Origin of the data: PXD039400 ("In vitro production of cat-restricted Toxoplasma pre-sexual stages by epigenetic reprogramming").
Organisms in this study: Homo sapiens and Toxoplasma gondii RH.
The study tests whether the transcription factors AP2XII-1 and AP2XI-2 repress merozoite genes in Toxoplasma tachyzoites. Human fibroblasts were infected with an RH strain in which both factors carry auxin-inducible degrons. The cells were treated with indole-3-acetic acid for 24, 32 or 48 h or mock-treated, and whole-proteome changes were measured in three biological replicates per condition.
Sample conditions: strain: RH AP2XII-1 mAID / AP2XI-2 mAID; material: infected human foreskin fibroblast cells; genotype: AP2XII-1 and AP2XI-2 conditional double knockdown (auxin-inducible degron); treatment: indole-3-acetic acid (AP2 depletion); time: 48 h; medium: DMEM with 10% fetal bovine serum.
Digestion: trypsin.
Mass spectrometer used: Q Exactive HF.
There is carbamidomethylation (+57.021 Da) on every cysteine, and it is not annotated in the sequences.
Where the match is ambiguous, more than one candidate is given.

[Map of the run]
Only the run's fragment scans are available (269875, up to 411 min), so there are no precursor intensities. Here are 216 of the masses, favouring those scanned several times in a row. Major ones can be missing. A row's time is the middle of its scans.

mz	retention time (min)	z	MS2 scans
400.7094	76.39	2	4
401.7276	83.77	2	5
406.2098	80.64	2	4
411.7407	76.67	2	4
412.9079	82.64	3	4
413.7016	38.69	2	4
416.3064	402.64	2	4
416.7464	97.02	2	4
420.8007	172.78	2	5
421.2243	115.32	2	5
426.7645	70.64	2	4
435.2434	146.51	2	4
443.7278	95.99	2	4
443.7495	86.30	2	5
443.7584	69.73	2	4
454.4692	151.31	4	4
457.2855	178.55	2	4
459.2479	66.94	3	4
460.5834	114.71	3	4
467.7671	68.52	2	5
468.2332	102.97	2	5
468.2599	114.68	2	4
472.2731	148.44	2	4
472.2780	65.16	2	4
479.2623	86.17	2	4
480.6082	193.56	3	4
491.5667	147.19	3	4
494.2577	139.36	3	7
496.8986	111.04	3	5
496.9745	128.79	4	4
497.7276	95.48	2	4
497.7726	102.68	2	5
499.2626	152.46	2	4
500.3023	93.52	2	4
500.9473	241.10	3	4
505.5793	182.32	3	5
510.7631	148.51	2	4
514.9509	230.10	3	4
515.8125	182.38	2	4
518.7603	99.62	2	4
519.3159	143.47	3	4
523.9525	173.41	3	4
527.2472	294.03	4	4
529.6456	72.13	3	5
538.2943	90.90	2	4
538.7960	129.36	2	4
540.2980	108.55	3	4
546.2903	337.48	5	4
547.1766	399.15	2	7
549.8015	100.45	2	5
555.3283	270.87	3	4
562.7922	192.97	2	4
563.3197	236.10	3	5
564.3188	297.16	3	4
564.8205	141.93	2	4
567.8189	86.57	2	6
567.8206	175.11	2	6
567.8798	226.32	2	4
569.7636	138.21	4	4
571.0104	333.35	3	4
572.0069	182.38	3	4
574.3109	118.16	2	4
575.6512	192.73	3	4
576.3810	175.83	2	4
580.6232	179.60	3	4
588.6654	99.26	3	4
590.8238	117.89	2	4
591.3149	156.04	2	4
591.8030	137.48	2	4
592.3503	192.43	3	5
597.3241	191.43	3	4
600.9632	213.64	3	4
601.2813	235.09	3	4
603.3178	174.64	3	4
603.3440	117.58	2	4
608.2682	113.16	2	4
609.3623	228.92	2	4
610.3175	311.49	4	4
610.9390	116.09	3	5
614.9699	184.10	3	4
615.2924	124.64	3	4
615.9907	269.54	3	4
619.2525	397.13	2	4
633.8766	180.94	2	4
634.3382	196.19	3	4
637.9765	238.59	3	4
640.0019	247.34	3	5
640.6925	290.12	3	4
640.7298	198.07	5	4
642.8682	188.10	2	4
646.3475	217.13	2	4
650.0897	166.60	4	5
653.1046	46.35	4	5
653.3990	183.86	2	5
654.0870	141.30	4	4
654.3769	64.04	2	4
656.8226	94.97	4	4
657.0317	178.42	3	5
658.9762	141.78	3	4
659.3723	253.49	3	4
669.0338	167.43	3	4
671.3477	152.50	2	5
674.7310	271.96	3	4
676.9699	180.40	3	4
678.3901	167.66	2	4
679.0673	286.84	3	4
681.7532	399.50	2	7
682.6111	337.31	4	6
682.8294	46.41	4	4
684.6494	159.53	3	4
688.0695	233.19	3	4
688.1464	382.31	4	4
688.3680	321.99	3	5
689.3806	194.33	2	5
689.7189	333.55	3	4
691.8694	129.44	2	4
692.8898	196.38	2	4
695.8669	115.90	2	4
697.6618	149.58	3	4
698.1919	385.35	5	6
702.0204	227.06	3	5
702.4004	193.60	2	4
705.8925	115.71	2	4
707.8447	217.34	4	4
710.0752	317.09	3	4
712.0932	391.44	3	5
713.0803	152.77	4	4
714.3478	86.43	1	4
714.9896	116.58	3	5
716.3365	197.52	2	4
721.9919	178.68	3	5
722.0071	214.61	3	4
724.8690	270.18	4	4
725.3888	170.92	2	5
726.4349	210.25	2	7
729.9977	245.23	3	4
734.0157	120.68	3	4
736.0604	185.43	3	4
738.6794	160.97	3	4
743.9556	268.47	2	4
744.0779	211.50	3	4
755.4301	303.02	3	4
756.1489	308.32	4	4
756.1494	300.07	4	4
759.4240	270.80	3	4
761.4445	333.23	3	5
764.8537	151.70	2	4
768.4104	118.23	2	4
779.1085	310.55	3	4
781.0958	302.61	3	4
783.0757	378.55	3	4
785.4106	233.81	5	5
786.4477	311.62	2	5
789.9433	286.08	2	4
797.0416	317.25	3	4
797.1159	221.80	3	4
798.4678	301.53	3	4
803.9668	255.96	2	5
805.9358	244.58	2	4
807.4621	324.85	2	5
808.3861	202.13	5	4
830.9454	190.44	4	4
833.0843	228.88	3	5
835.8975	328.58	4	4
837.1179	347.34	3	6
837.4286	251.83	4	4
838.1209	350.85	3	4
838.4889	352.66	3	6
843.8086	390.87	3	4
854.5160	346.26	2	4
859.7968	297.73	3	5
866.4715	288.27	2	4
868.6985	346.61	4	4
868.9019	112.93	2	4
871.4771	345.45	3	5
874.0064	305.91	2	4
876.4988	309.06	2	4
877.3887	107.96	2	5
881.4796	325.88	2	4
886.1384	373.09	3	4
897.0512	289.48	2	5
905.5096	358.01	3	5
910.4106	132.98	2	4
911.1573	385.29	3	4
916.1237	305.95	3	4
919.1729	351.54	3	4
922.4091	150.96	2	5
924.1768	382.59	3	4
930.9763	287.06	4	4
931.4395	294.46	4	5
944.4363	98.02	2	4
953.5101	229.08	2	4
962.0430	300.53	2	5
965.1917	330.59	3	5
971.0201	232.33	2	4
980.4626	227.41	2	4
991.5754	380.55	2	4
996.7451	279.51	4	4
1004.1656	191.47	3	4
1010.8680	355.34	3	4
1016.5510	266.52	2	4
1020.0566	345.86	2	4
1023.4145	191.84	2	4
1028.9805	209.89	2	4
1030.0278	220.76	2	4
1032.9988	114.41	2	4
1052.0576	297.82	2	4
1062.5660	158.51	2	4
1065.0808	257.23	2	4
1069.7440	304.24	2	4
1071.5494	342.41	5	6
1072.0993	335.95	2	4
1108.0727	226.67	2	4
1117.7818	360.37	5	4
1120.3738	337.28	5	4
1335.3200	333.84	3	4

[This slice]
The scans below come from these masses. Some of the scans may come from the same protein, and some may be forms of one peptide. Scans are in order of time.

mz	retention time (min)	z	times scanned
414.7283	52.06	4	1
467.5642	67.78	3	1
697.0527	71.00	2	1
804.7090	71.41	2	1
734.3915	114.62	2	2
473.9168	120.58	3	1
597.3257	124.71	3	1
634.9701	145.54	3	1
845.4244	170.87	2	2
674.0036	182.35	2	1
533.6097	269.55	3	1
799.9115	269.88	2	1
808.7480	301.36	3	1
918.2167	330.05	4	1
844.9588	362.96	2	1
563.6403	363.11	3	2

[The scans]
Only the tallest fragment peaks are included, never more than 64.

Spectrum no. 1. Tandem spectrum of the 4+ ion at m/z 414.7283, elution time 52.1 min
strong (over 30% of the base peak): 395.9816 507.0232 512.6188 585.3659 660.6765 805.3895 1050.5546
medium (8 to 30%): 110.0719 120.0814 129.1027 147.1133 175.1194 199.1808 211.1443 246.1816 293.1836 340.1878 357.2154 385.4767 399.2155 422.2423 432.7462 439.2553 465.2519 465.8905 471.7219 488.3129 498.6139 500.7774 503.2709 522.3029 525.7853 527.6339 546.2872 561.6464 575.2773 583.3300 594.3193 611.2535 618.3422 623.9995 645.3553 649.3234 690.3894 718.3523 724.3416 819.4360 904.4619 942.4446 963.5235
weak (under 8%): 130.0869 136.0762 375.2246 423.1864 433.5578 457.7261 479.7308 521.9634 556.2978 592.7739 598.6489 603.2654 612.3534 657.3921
Top hit: LLNQHSSGPHPLEVK - 99%
From: Citrate synthase (TGVEG_263130, B9QP05, Toxoplasma gondii)
Assignments: 585.3659 -> y5 | 1050.5546 -> y10 | 340.1878 -> int. PLE | 963.5235 -> y9 | 246.1816 -> y2 | 649.3234 -> y12-H2O²⁺ | 129.1027 -> y1-H2O | 110.0719 -> immonium H | 199.1808 -> a2 | 488.3129 -> y4 | 525.7853 -> y10²⁺ | 594.3193 -> y11²⁺ | 293.1836 -> y5²⁺ | 147.1133 -> y1 | 439.2553 -> int. PLEV | 357.2154 -> y3-H2O | 375.2246 -> y3 | 130.0869 -> y1-NH3

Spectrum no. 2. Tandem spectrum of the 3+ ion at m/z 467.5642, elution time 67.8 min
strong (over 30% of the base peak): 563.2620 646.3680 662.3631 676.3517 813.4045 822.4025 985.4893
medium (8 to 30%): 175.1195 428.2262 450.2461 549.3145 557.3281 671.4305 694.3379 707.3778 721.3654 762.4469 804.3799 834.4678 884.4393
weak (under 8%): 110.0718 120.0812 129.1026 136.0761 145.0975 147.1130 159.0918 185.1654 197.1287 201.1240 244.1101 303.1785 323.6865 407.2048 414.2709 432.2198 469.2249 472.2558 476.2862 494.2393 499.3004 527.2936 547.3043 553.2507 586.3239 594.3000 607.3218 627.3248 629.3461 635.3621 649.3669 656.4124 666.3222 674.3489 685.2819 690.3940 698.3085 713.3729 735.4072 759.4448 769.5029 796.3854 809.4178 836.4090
Top hit: TAGWTAHIMEQR - 99%
From: Citrate synthase (TGVEG_263130, B9QP05, Toxoplasma gondii)
Assignments: 676.3517 -> y5 | 813.4045 -> y6 | 985.4893 -> y8 | 563.2620 -> y4 | 884.4393 -> y7 | 175.1195 -> y1 | 303.1785 -> y2 | 145.0975 -> a2 | 407.2048 -> y6²⁺ | 159.0918 -> immonium W | 110.0718 -> immonium H | 432.2198 -> y3 | 796.3854 -> y6-NH3

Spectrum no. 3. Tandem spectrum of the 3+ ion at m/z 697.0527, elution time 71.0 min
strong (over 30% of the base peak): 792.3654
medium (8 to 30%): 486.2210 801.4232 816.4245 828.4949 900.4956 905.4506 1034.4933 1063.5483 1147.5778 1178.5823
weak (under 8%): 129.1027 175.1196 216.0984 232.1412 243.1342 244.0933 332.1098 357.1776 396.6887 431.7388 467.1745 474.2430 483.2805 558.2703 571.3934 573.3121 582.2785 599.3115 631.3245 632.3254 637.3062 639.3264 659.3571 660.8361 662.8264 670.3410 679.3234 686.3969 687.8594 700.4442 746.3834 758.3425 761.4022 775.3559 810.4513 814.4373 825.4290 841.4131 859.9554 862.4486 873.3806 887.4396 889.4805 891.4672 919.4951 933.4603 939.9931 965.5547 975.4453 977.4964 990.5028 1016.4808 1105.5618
Top hit: LPTKQELDAQHQELVLAR - 90%
From: Citrate synthase (TGVEG_263130, B9QP05, Toxoplasma gondii)
Assignments: 828.4949 -> y7 | 816.4245 -> b14²⁺ | 965.5547 -> y8 | 659.3571 -> y17³⁺ | 939.9931 -> y16²⁺ | 700.4442 -> y6 | 889.4805 -> y15²⁺ | 761.4022 -> y13²⁺ | 175.1196 -> y1 | 483.2805 -> y8²⁺ | 825.4290 -> y14²⁺ | 631.3245 -> b11²⁺ | 571.3934 -> y5
Looks chimeric with: NELEIPGQYDGR (2+, m/z 695.83): 232.1412 -> y2 | 244.0933 -> b2 | 357.1776 -> b3 | 486.2210 -> b4 | 792.3654 -> y7 | 905.4506 -> y8 | 1034.4933 -> y9 | 1147.5778 -> y10

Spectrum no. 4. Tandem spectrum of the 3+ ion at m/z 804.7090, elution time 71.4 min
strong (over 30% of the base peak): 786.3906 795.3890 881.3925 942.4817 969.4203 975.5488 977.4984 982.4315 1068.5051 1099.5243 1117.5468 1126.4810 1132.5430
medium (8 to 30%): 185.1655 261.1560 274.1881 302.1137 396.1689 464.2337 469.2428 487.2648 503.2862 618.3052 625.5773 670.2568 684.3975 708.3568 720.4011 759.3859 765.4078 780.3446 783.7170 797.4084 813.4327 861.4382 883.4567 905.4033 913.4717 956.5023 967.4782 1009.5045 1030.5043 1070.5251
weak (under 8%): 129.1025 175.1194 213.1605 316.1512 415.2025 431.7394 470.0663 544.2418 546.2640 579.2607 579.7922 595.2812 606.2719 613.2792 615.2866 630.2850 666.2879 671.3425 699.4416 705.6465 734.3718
Top hit: no reliable match

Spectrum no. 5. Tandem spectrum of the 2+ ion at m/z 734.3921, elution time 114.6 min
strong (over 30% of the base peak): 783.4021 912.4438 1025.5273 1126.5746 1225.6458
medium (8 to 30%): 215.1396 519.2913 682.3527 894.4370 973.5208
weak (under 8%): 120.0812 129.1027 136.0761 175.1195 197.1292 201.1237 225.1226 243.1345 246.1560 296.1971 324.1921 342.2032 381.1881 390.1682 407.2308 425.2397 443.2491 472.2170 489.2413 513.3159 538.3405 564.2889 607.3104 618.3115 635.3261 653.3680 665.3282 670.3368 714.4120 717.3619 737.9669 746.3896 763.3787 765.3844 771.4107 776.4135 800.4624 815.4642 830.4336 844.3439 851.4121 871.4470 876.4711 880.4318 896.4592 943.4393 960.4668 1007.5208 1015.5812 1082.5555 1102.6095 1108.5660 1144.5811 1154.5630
Top hit: EIVTLETYGSLSR - 99%
From: Putative apicomplexan specific protein (BN1205_037890, B9Q0H1, Toxoplasma gondii)
Assignments: 1126.5746 -> y10 | 912.4438 -> y8 | 1025.5273 -> y9 | 1225.6458 -> y11 | 783.4021 -> y7 | 894.4370 -> y8-H2O | 682.3527 -> y6 | 215.1396 -> a2 | 519.2913 -> y5 | 1108.5660 -> y10-H2O | 243.1345 -> b2 | 425.2397 -> b4-H2O | 1007.5208 -> y9-H2O | 175.1195 -> y1 | 765.3844 -> y7-H2O | 201.1237 -> int. VT | 665.3282 -> y6-NH3 | 324.1921 -> b3-H2O | 443.2491 -> b4 | 342.2032 -> b3 | 136.0761 -> immonium Y | 225.1226 -> b2-H2O
Looks chimeric with: FGCSSITPELISR (2+, m/z 733.87): 714.4120 -> y6 | 815.4642 -> y7 | 1015.5812 -> y9 | 1102.6095 -> y10

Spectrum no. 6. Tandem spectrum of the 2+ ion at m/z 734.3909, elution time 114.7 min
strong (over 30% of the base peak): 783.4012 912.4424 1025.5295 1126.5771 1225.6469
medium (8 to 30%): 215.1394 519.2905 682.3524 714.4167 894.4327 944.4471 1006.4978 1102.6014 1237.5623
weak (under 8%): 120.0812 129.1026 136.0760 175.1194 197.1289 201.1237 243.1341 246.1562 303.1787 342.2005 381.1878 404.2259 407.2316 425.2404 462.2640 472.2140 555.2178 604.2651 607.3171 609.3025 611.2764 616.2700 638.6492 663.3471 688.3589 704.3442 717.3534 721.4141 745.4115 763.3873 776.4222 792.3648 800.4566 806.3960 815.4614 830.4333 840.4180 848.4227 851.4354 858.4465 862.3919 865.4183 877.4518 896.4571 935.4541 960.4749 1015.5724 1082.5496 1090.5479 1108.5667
The same precursor as scan 5 and at about the same time. Recurring here: that scan's y1, y5, y6, y7, y8, y9, y10 and y11.
Top hit: EIVTLETYGSLSR - 99%
From: Putative apicomplexan specific protein (BN1205_037890, B9Q0H1, Toxoplasma gondii)
Assignments: 1126.5771 -> y10 | 912.4424 -> y8 | 1025.5295 -> y9 | 1225.6469 -> y11 | 783.4012 -> y7 | 682.3524 -> y6 | 894.4327 -> y8-H2O | 215.1394 -> a2 | 519.2905 -> y5 | 425.2404 -> b4-H2O | 243.1341 -> b2 | 1108.5667 -> y10-H2O | 175.1194 -> y1 | 136.0760 -> immonium Y | 462.2640 -> y4 | 201.1237 -> int. VT | 342.2005 -> b3

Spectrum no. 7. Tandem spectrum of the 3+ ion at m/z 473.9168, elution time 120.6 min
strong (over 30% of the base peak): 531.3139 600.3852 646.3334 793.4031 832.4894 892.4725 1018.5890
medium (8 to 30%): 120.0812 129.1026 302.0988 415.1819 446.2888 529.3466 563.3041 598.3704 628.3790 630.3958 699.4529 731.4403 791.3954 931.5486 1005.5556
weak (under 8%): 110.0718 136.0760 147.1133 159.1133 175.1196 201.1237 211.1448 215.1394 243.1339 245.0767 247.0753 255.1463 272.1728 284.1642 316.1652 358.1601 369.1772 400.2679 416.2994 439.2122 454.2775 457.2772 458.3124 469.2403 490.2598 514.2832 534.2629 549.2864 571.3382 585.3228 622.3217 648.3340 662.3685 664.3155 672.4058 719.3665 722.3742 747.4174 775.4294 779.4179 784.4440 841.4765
Top hit: IGDELVFDMKPR - 99%
From: Putative apicomplexan specific protein (BN1205_037890, B9Q0H1, Toxoplasma gondii)
Assignments: 793.4031 -> y6 | 892.4725 -> y7 | 531.3139 -> y4 | 646.3334 -> y5 | 1005.5556 -> y8 | 302.0988 -> int. GDE | 120.0812 -> immonium F | 415.1819 -> b4 | 175.1196 -> y1 | 272.1728 -> y2 | 400.2679 -> y3 | 358.1601 -> int. DEL | 514.2832 -> y4-NH3 | 255.1463 -> y2-NH3
Looks chimeric with: DMVAAIIGR (2+, m/z 473.26): 247.0753 -> b2 | 458.3124 -> y4 | 529.3466 -> y5 | 600.3852 -> y6 | 699.4529 -> y7

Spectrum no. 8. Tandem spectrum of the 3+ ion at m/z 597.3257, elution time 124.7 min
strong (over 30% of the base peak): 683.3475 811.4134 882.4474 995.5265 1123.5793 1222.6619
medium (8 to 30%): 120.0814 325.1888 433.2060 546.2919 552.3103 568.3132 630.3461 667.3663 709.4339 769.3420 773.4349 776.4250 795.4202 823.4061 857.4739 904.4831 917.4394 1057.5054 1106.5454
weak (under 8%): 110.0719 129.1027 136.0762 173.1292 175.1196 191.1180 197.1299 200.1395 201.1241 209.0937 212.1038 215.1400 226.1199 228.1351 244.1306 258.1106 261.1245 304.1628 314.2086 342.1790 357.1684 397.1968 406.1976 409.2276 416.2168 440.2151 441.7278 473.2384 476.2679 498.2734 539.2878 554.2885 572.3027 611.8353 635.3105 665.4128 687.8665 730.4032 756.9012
Top hit: KDPNLVQIAQHIEER - 99%
From: Citrate synthase (TGVEG_263130, B9QP05, Toxoplasma gondii)
Assignments: 882.4474 -> y7 | 1123.5793 -> y9 | 1222.6619 -> y10 | 995.5265 -> y8 | 683.3475 -> y5 | 811.4134 -> y6 | 546.2919 -> y4 | 325.1888 -> b6-H2O²⁺ | 568.3132 -> b5 | 433.2060 -> y3 | 212.1038 -> int. PN | 304.1628 -> y2 | 441.7278 -> y7²⁺ | 175.1196 -> y1 | 611.8353 -> y10²⁺ | 440.2151 -> int. DPNL | 342.1790 -> y5²⁺ | 226.1199 -> b2-H2O | 228.1351 -> int. NL | 110.0719 -> immonium H | 498.2734 -> y8²⁺ | 244.1306 -> b2 | 200.1395 -> int. NL-CO

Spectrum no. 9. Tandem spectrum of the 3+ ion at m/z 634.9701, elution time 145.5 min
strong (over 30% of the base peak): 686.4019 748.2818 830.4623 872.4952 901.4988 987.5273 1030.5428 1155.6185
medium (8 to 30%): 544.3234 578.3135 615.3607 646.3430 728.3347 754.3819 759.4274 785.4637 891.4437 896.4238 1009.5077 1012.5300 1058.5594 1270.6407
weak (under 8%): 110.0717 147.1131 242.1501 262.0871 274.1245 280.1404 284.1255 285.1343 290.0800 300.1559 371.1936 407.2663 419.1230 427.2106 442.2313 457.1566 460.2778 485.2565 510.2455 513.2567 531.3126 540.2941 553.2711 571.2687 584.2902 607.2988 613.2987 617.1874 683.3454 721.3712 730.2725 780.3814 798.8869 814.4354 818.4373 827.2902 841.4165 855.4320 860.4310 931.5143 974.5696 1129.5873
Top hit: ICEETDPADSVAAHFLK - 99%
From: Citrate synthase (TGVEG_263130, B9QP05, Toxoplasma gondii)
Assignments: 1155.6185 -> y11 | 987.5273 -> y9 | 686.4019 -> y6 | 872.4952 -> y8 | 748.2818 -> b6 | 1058.5594 -> y10 | 578.3135 -> y11²⁺ | 785.4637 -> y7 | 615.3607 -> y5 | 544.3234 -> y4 | 1270.6407 -> y12 | 284.1255 -> int. DPA | 407.2663 -> y3 | 419.1230 -> int. CEE | 427.2106 -> int. AAHF | 290.0800 -> int. CE | 730.2725 -> b6-H2O | 274.1245 -> b2 | 262.0871 -> int. CE-CO | 485.2565 -> y9-H2O²⁺ | 147.1131 -> y1 | 285.1343 -> int. HF | 242.1501 -> int. VAA | 280.1404 -> int. AAH | 110.0717 -> immonium H
Looks chimeric with: DFIHAYIEMK (2+, m/z 633.81): 683.3454 -> y5 | 754.3819 -> y6 | 860.4310 -> b7 | 891.4437 -> y7

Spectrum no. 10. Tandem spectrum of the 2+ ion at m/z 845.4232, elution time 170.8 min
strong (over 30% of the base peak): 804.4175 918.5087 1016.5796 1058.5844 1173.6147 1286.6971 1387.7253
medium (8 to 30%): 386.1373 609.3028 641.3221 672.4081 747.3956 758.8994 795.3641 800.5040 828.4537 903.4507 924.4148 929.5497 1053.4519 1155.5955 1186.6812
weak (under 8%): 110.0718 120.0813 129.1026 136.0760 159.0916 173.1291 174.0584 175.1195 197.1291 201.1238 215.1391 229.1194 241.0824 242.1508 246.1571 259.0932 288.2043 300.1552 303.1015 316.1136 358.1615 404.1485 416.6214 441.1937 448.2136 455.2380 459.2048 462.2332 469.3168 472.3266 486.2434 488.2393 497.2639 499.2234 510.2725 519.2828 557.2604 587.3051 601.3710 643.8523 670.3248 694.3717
Top hit: [+42.0106]-METLDEEKAEALLR - 99%
From: Putative apicomplexan specific protein (BN1205_037890, B9Q0H1, Toxoplasma gondii)
Assignments: 1173.6147 -> y10 | 1058.5844 -> y9 | 1286.6971 -> y11 | 1387.7253 -> y12 | 929.5497 -> y8 | 800.5040 -> y7 | 672.4081 -> y6 | 1155.5955 -> y10-H2O | 758.8994 -> y13²⁺ | 386.1373 -> b3-H2O | 694.3717 -> y12²⁺ | 175.1195 -> y1 | 643.8523 -> y11²⁺ | 303.1015 -> b2 | 587.3051 -> y10²⁺ | 601.3710 -> y5 | 404.1485 -> b3 | 472.3266 -> y4 | 499.2234 -> b4-H2O | 174.0584 -> b1 | 288.2043 -> y2 | 201.1238 -> int. LD-CO | 229.1194 -> int. LD | 215.1391 -> int. TL | 197.1291 -> int. TL-H2O | 241.0824 -> int. EE-H2O | 358.1615 -> int. LDE | 259.0932 -> int. EE

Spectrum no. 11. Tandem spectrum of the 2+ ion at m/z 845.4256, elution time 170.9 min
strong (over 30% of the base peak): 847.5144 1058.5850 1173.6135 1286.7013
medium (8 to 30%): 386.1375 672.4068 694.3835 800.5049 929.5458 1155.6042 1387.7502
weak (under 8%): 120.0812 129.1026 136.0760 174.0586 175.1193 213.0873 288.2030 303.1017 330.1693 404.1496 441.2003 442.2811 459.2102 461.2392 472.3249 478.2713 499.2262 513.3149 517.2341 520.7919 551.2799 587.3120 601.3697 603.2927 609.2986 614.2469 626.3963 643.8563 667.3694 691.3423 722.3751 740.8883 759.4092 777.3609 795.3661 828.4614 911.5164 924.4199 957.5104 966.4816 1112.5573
Same precursor as scan 10 and at about the same time. Recurring here: that scan's y8, y9, y10, y10²⁺, y11, y11²⁺, y12 and y12²⁺.
Top hit: [+42.0106]-METLDEEKAEALLR - 99%
From: Putative apicomplexan specific protein (BN1205_037890, B9Q0H1, Toxoplasma gondii)
Assignments: 1173.6135 -> y10 | 1058.5850 -> y9 | 1286.7013 -> y11 | 929.5458 -> y8 | 800.5049 -> y7 | 1387.7502 -> y12 | 672.4068 -> y6 | 1155.6042 -> y10-H2O | 694.3835 -> y12²⁺ | 386.1375 -> b3-H2O | 404.1496 -> b3 | 601.3697 -> y5 | 472.3249 -> y4 | 303.1017 -> b2 | 643.8563 -> y11²⁺ | 587.3120 -> y10²⁺ | 499.2262 -> b4-H2O | 175.1193 -> y1 | 174.0586 -> b1 | 520.7919 -> y9-H2O²⁺ | 517.2341 -> b4 | 330.1693 -> int. TLD | 459.2102 -> int. ETLD | 288.2030 -> y2 | 614.2469 -> b5-H2O

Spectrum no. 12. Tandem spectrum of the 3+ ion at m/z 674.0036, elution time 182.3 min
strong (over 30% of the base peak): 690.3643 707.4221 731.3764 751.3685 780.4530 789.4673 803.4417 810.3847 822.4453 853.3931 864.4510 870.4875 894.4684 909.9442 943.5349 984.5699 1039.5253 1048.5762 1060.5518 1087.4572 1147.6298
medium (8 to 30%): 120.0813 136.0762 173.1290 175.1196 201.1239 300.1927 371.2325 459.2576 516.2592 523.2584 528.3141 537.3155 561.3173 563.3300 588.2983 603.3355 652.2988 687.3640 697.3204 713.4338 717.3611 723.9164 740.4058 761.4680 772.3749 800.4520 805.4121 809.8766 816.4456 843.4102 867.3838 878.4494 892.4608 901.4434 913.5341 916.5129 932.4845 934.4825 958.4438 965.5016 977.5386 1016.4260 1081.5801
Top hit: LRDMQQADQELESIWR at M+2 - 90%
From: Citrate synthase (TGVEG_263130, B9QP05, Toxoplasma gondii)
Assignments: 803.4417 -> y6 | 690.3643 -> y5 | 1060.5518 -> y8 | 932.4845 -> y7 | 588.2983 -> y9²⁺ | 561.3173 -> y4 | 958.4438 -> b8 | 843.4102 -> b7 | 772.3749 -> b6 | 175.1196 -> y1 | 516.2592 -> b4

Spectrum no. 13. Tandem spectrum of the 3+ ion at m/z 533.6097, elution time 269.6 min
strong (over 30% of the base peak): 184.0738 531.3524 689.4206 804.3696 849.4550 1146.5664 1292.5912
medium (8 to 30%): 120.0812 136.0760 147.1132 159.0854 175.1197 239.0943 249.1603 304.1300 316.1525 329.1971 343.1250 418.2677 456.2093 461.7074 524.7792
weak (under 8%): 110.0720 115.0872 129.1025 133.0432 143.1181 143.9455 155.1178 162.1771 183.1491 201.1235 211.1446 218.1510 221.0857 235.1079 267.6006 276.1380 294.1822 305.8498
Top hit: SDIYSAICSAIGTLK - 90%
From: Citrate synthase (TGVEG_263130, B9QP05, Toxoplasma gondii)
Assignments: 689.4206 -> y7 | 849.4550 -> y8 | 531.3524 -> y5 | 418.2677 -> y4 | 136.0760 -> immonium Y | 147.1132 -> y1 | 316.1525 -> b3 | 129.1025 -> y1-H2O | 133.0432 -> immonium C(cam) | 201.1235 -> y4-NH3²⁺

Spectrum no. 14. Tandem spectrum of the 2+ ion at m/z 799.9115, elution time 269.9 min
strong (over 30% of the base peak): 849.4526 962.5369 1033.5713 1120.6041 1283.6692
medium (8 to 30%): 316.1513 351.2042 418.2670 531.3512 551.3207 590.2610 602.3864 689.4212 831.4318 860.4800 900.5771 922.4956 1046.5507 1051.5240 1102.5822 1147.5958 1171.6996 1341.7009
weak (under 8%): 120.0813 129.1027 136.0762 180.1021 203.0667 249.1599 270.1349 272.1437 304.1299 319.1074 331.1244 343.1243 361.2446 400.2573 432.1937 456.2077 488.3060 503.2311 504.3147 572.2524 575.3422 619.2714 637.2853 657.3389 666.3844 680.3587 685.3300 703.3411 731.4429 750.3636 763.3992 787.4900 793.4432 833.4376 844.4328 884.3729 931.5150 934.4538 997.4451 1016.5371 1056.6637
The same neutral mass as scan 13, in a different charge state and at about the same time. Shared peaks include that scan's b3, y4, y5, y7 and y8.
Top hit: SDIYSAICSAIGTLK - 99%
From: Citrate synthase (TGVEG_263130, B9QP05, Toxoplasma gondii)
Assignments: 1120.6041 -> y11 | 849.4526 -> y8 | 962.5369 -> y9 | 1283.6692 -> y12 | 1033.5713 -> y10 | 689.4212 -> y7 | 418.2670 -> y4 | 531.3512 -> y5 | 316.1513 -> b3 | 602.3864 -> y6 | 619.2714 -> b6-H2O | 432.1937 -> int. SAIC | 1016.5371 -> y10-NH3 | 136.0762 -> immonium Y | 203.0667 -> b2 | 129.1027 -> y1-H2O | 400.2573 -> y4-H2O | 750.3636 -> b7 | 361.2446 -> y3 | 637.2853 -> b6 | 319.1074 -> int. CSA
Looks chimeric with: KVYIGGIEADTTTEELESIFGK (3+, m/z 800.75): 351.2042 -> y3 | 551.3207 -> y5 | 680.3587 -> y6 | 731.4429 -> b7 | 793.4432 -> y7 | 922.4956 -> y8 | 1046.5507 -> b10 | 1147.5958 -> b11

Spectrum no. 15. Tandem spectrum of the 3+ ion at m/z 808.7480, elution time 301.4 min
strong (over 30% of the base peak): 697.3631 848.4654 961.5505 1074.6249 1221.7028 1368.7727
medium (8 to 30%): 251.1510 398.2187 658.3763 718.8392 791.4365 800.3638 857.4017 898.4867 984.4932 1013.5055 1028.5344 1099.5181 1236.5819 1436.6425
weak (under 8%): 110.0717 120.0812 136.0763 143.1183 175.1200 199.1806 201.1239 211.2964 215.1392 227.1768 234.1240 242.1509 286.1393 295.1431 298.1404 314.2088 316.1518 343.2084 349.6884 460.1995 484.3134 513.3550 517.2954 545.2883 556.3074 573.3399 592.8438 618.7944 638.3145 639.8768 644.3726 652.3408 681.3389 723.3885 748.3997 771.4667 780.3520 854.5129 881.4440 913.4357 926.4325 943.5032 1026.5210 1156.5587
Top hit: AVDISLILYAEHDFNASTFAAR - 99%
From: Citrate synthase (TGVEG_263130, B9QP05, Toxoplasma gondii)
Assignments: 984.4932 -> y9 | 1099.5181 -> y10 | 1236.5819 -> y11 | 1436.6425 -> y13 | 800.3638 -> y14²⁺ | 1013.5055 -> y18²⁺ | 718.8392 -> y13²⁺ | 723.3885 -> y7 | 286.1393 -> b3 | 913.4357 -> y16²⁺ | 618.7944 -> y11²⁺ | 652.3408 -> y6 | 120.0812 -> immonium F | 143.1183 -> a2 | 175.1200 -> y1 | 298.1404 -> int. DIS-H2O | 110.0717 -> immonium H | 316.1518 -> int. DIS | 136.0763 -> immonium Y | 314.2088 -> int. ISL

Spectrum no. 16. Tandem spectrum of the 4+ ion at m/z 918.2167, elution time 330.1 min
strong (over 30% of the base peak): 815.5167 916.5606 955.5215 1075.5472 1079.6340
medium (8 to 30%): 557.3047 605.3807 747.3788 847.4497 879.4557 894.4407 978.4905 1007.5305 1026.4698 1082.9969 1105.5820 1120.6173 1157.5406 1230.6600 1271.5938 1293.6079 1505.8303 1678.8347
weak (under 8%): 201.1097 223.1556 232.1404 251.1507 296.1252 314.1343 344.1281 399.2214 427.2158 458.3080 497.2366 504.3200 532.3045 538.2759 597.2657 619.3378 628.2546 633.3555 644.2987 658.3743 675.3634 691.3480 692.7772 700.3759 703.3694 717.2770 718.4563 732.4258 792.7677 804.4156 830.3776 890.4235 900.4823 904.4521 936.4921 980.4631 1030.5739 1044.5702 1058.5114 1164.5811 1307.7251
Top hit: HLPANVDFPCALAYHQCGIPTDLYTPLFVLAR - 90%
From: Citrate synthase (TGVEG_263130, B9QP05, Toxoplasma gondii)
Assignments: 815.5167 -> y7 | 916.5606 -> y8 | 1079.6340 -> y9 | 1082.9969 -> b19²⁺ | 1505.8303 -> y13 | 1026.4698 -> b18²⁺ | 605.3807 -> y5 | 747.3788 -> b7 | 894.4407 -> b8 | 314.1343 -> int. PTD | 251.1507 -> b2 | 1307.7251 -> y11 | 718.4563 -> y6 | 223.1556 -> a2 | 644.2987 -> int. PANVDF | 497.2366 -> int. PANVD | 296.1252 -> int. PTD-H2O | 458.3080 -> y4 | 427.2158 -> int. IPTD

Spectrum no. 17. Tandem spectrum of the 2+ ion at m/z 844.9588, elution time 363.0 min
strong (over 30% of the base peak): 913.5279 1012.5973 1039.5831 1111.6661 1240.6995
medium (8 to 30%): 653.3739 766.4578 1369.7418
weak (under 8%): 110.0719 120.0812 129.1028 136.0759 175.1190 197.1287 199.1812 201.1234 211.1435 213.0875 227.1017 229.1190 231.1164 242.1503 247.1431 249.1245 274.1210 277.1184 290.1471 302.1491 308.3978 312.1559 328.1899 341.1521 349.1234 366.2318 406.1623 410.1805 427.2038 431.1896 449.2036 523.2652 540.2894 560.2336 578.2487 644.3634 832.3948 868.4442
Top hit: ATFEEVVFLLLHDR - 99%
From: Citrate synthase (TGVEG_263130, B9QP05, Toxoplasma gondii)
Assignments: 1012.5973 -> y8 | 913.5279 -> y7 | 1111.6661 -> y9 | 1240.6995 -> y10 | 766.4578 -> y6 | 1369.7418 -> y11 | 653.3739 -> y5 | 540.2894 -> y4 | 578.2487 -> b5 | 427.2038 -> y3 | 120.0812 -> immonium F | 560.2336 -> b5-H2O | 277.1184 -> int. FE | 406.1623 -> int. FEE | 175.1190 -> y1 | 302.1491 -> b3-H2O | 449.2036 -> b4 | 410.1805 -> y3-NH3 | 523.2652 -> y4-NH3 | 249.1245 -> int. TF | 229.1190 -> int. EV | 290.1471 -> y2 | 431.1896 -> b4-H2O | 328.1899 -> int. EVV | 201.1234 -> int. EV-CO | 110.0719 -> immonium H | 247.1431 -> int. VF

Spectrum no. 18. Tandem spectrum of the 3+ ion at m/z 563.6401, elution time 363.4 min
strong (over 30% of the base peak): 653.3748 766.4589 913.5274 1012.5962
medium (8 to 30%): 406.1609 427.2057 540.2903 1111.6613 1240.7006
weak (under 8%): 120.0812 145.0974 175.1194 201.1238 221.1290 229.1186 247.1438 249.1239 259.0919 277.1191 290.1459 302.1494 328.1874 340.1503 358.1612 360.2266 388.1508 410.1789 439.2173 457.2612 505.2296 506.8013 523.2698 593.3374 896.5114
Same neutral mass as scan 17, at another charge and at about the same time. The peaks in common include that scan's y3, y4, y5, y6, y7, y8, y9 and y10.
Top hit: ATFEEVVFLLLHDR - 99%
From: Citrate synthase (TGVEG_263130, B9QP05, Toxoplasma gondii)
Assignments: 913.5274 -> y7 | 1012.5962 -> y8 | 766.4589 -> y6 | 653.3748 -> y5 | 540.2903 -> y4 | 1240.7006 -> y10 | 1111.6613 -> y9 | 427.2057 -> y3 | 406.1609 -> int. FEE | 120.0812 -> immonium F | 277.1191 -> int. FE | 249.1239 -> int. TF | 259.0919 -> int. EE | 505.2296 -> int. FEEV | 506.8013 -> y8²⁺ | 358.1612 -> int. EEV | 175.1194 -> y1 | 221.1290 -> int. TF-CO | 410.1789 -> y3-NH3 | 229.1186 -> int. EV | 145.0974 -> a2 | 302.1494 -> b3-H2O | 340.1503 -> int. EEV-H2O | 247.1438 -> int. VF | 328.1874 -> int. EVV | 360.2266 -> int. VFL | 201.1238 -> int. EV-CO | 290.1459 -> y2 | 388.1508 -> int. FEE-H2O

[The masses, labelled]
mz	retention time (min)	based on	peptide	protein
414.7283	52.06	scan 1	LLNQHSSGPHPLEVK	Citrate synthase (B9QP05)
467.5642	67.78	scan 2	TAGWTAHIMEQR	Citrate synthase (B9QP05)
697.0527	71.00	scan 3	LPTKQELDAQHQELVLAR	Citrate synthase (B9QP05)
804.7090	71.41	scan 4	unassigned	-
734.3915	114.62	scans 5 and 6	EIVTLETYGSLSR	Putative apicomplexan specific protein (B9Q0H1)
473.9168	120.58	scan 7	IGDELVFDMKPR	Putative apicomplexan specific protein (B9Q0H1)
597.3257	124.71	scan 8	KDPNLVQIAQHIEER	Citrate synthase (B9QP05)
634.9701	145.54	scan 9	ICEETDPADSVAAHFLK	Citrate synthase (B9QP05)
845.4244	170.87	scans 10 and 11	[+42.0106]-METLDEEKAEALLR	Putative apicomplexan specific protein (B9Q0H1)
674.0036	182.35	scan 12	LRDMQQADQELESIWR at M+2	Citrate synthase (B9QP05)
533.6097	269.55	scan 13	SDIYSAICSAIGTLK	Citrate synthase (B9QP05)
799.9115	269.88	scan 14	SDIYSAICSAIGTLK	Citrate synthase (B9QP05)
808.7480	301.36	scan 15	AVDISLILYAEHDFNASTFAAR	Citrate synthase (B9QP05)
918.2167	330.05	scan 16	HLPANVDFPCALAYHQCGIPTDLYTPLFVLAR	Citrate synthase (B9QP05)
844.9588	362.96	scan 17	ATFEEVVFLLLHDR	Citrate synthase (B9QP05)
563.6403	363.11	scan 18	ATFEEVVFLLLHDR	Citrate synthase (B9QP05)

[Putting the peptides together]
- Scans 1, 2, 3, 8, 9, 12, 13, 14, 15, 16, 17 and 18: 10 peptides of Citrate synthase (TGVEG_263130, B9QP05, Toxoplasma gondii). These scans cover residues 271-302, 373-426, 433-447, 465-480, 517-531 and 537-580 of its 620 residues.
- Scans 5, 6, 7, 10 and 11: 3 peptides of Putative apicomplexan specific protein (BN1205_037890, B9Q0H1, Toxoplasma gondii). These scans cover residues 1-27 and 129-140 of its 188 residues.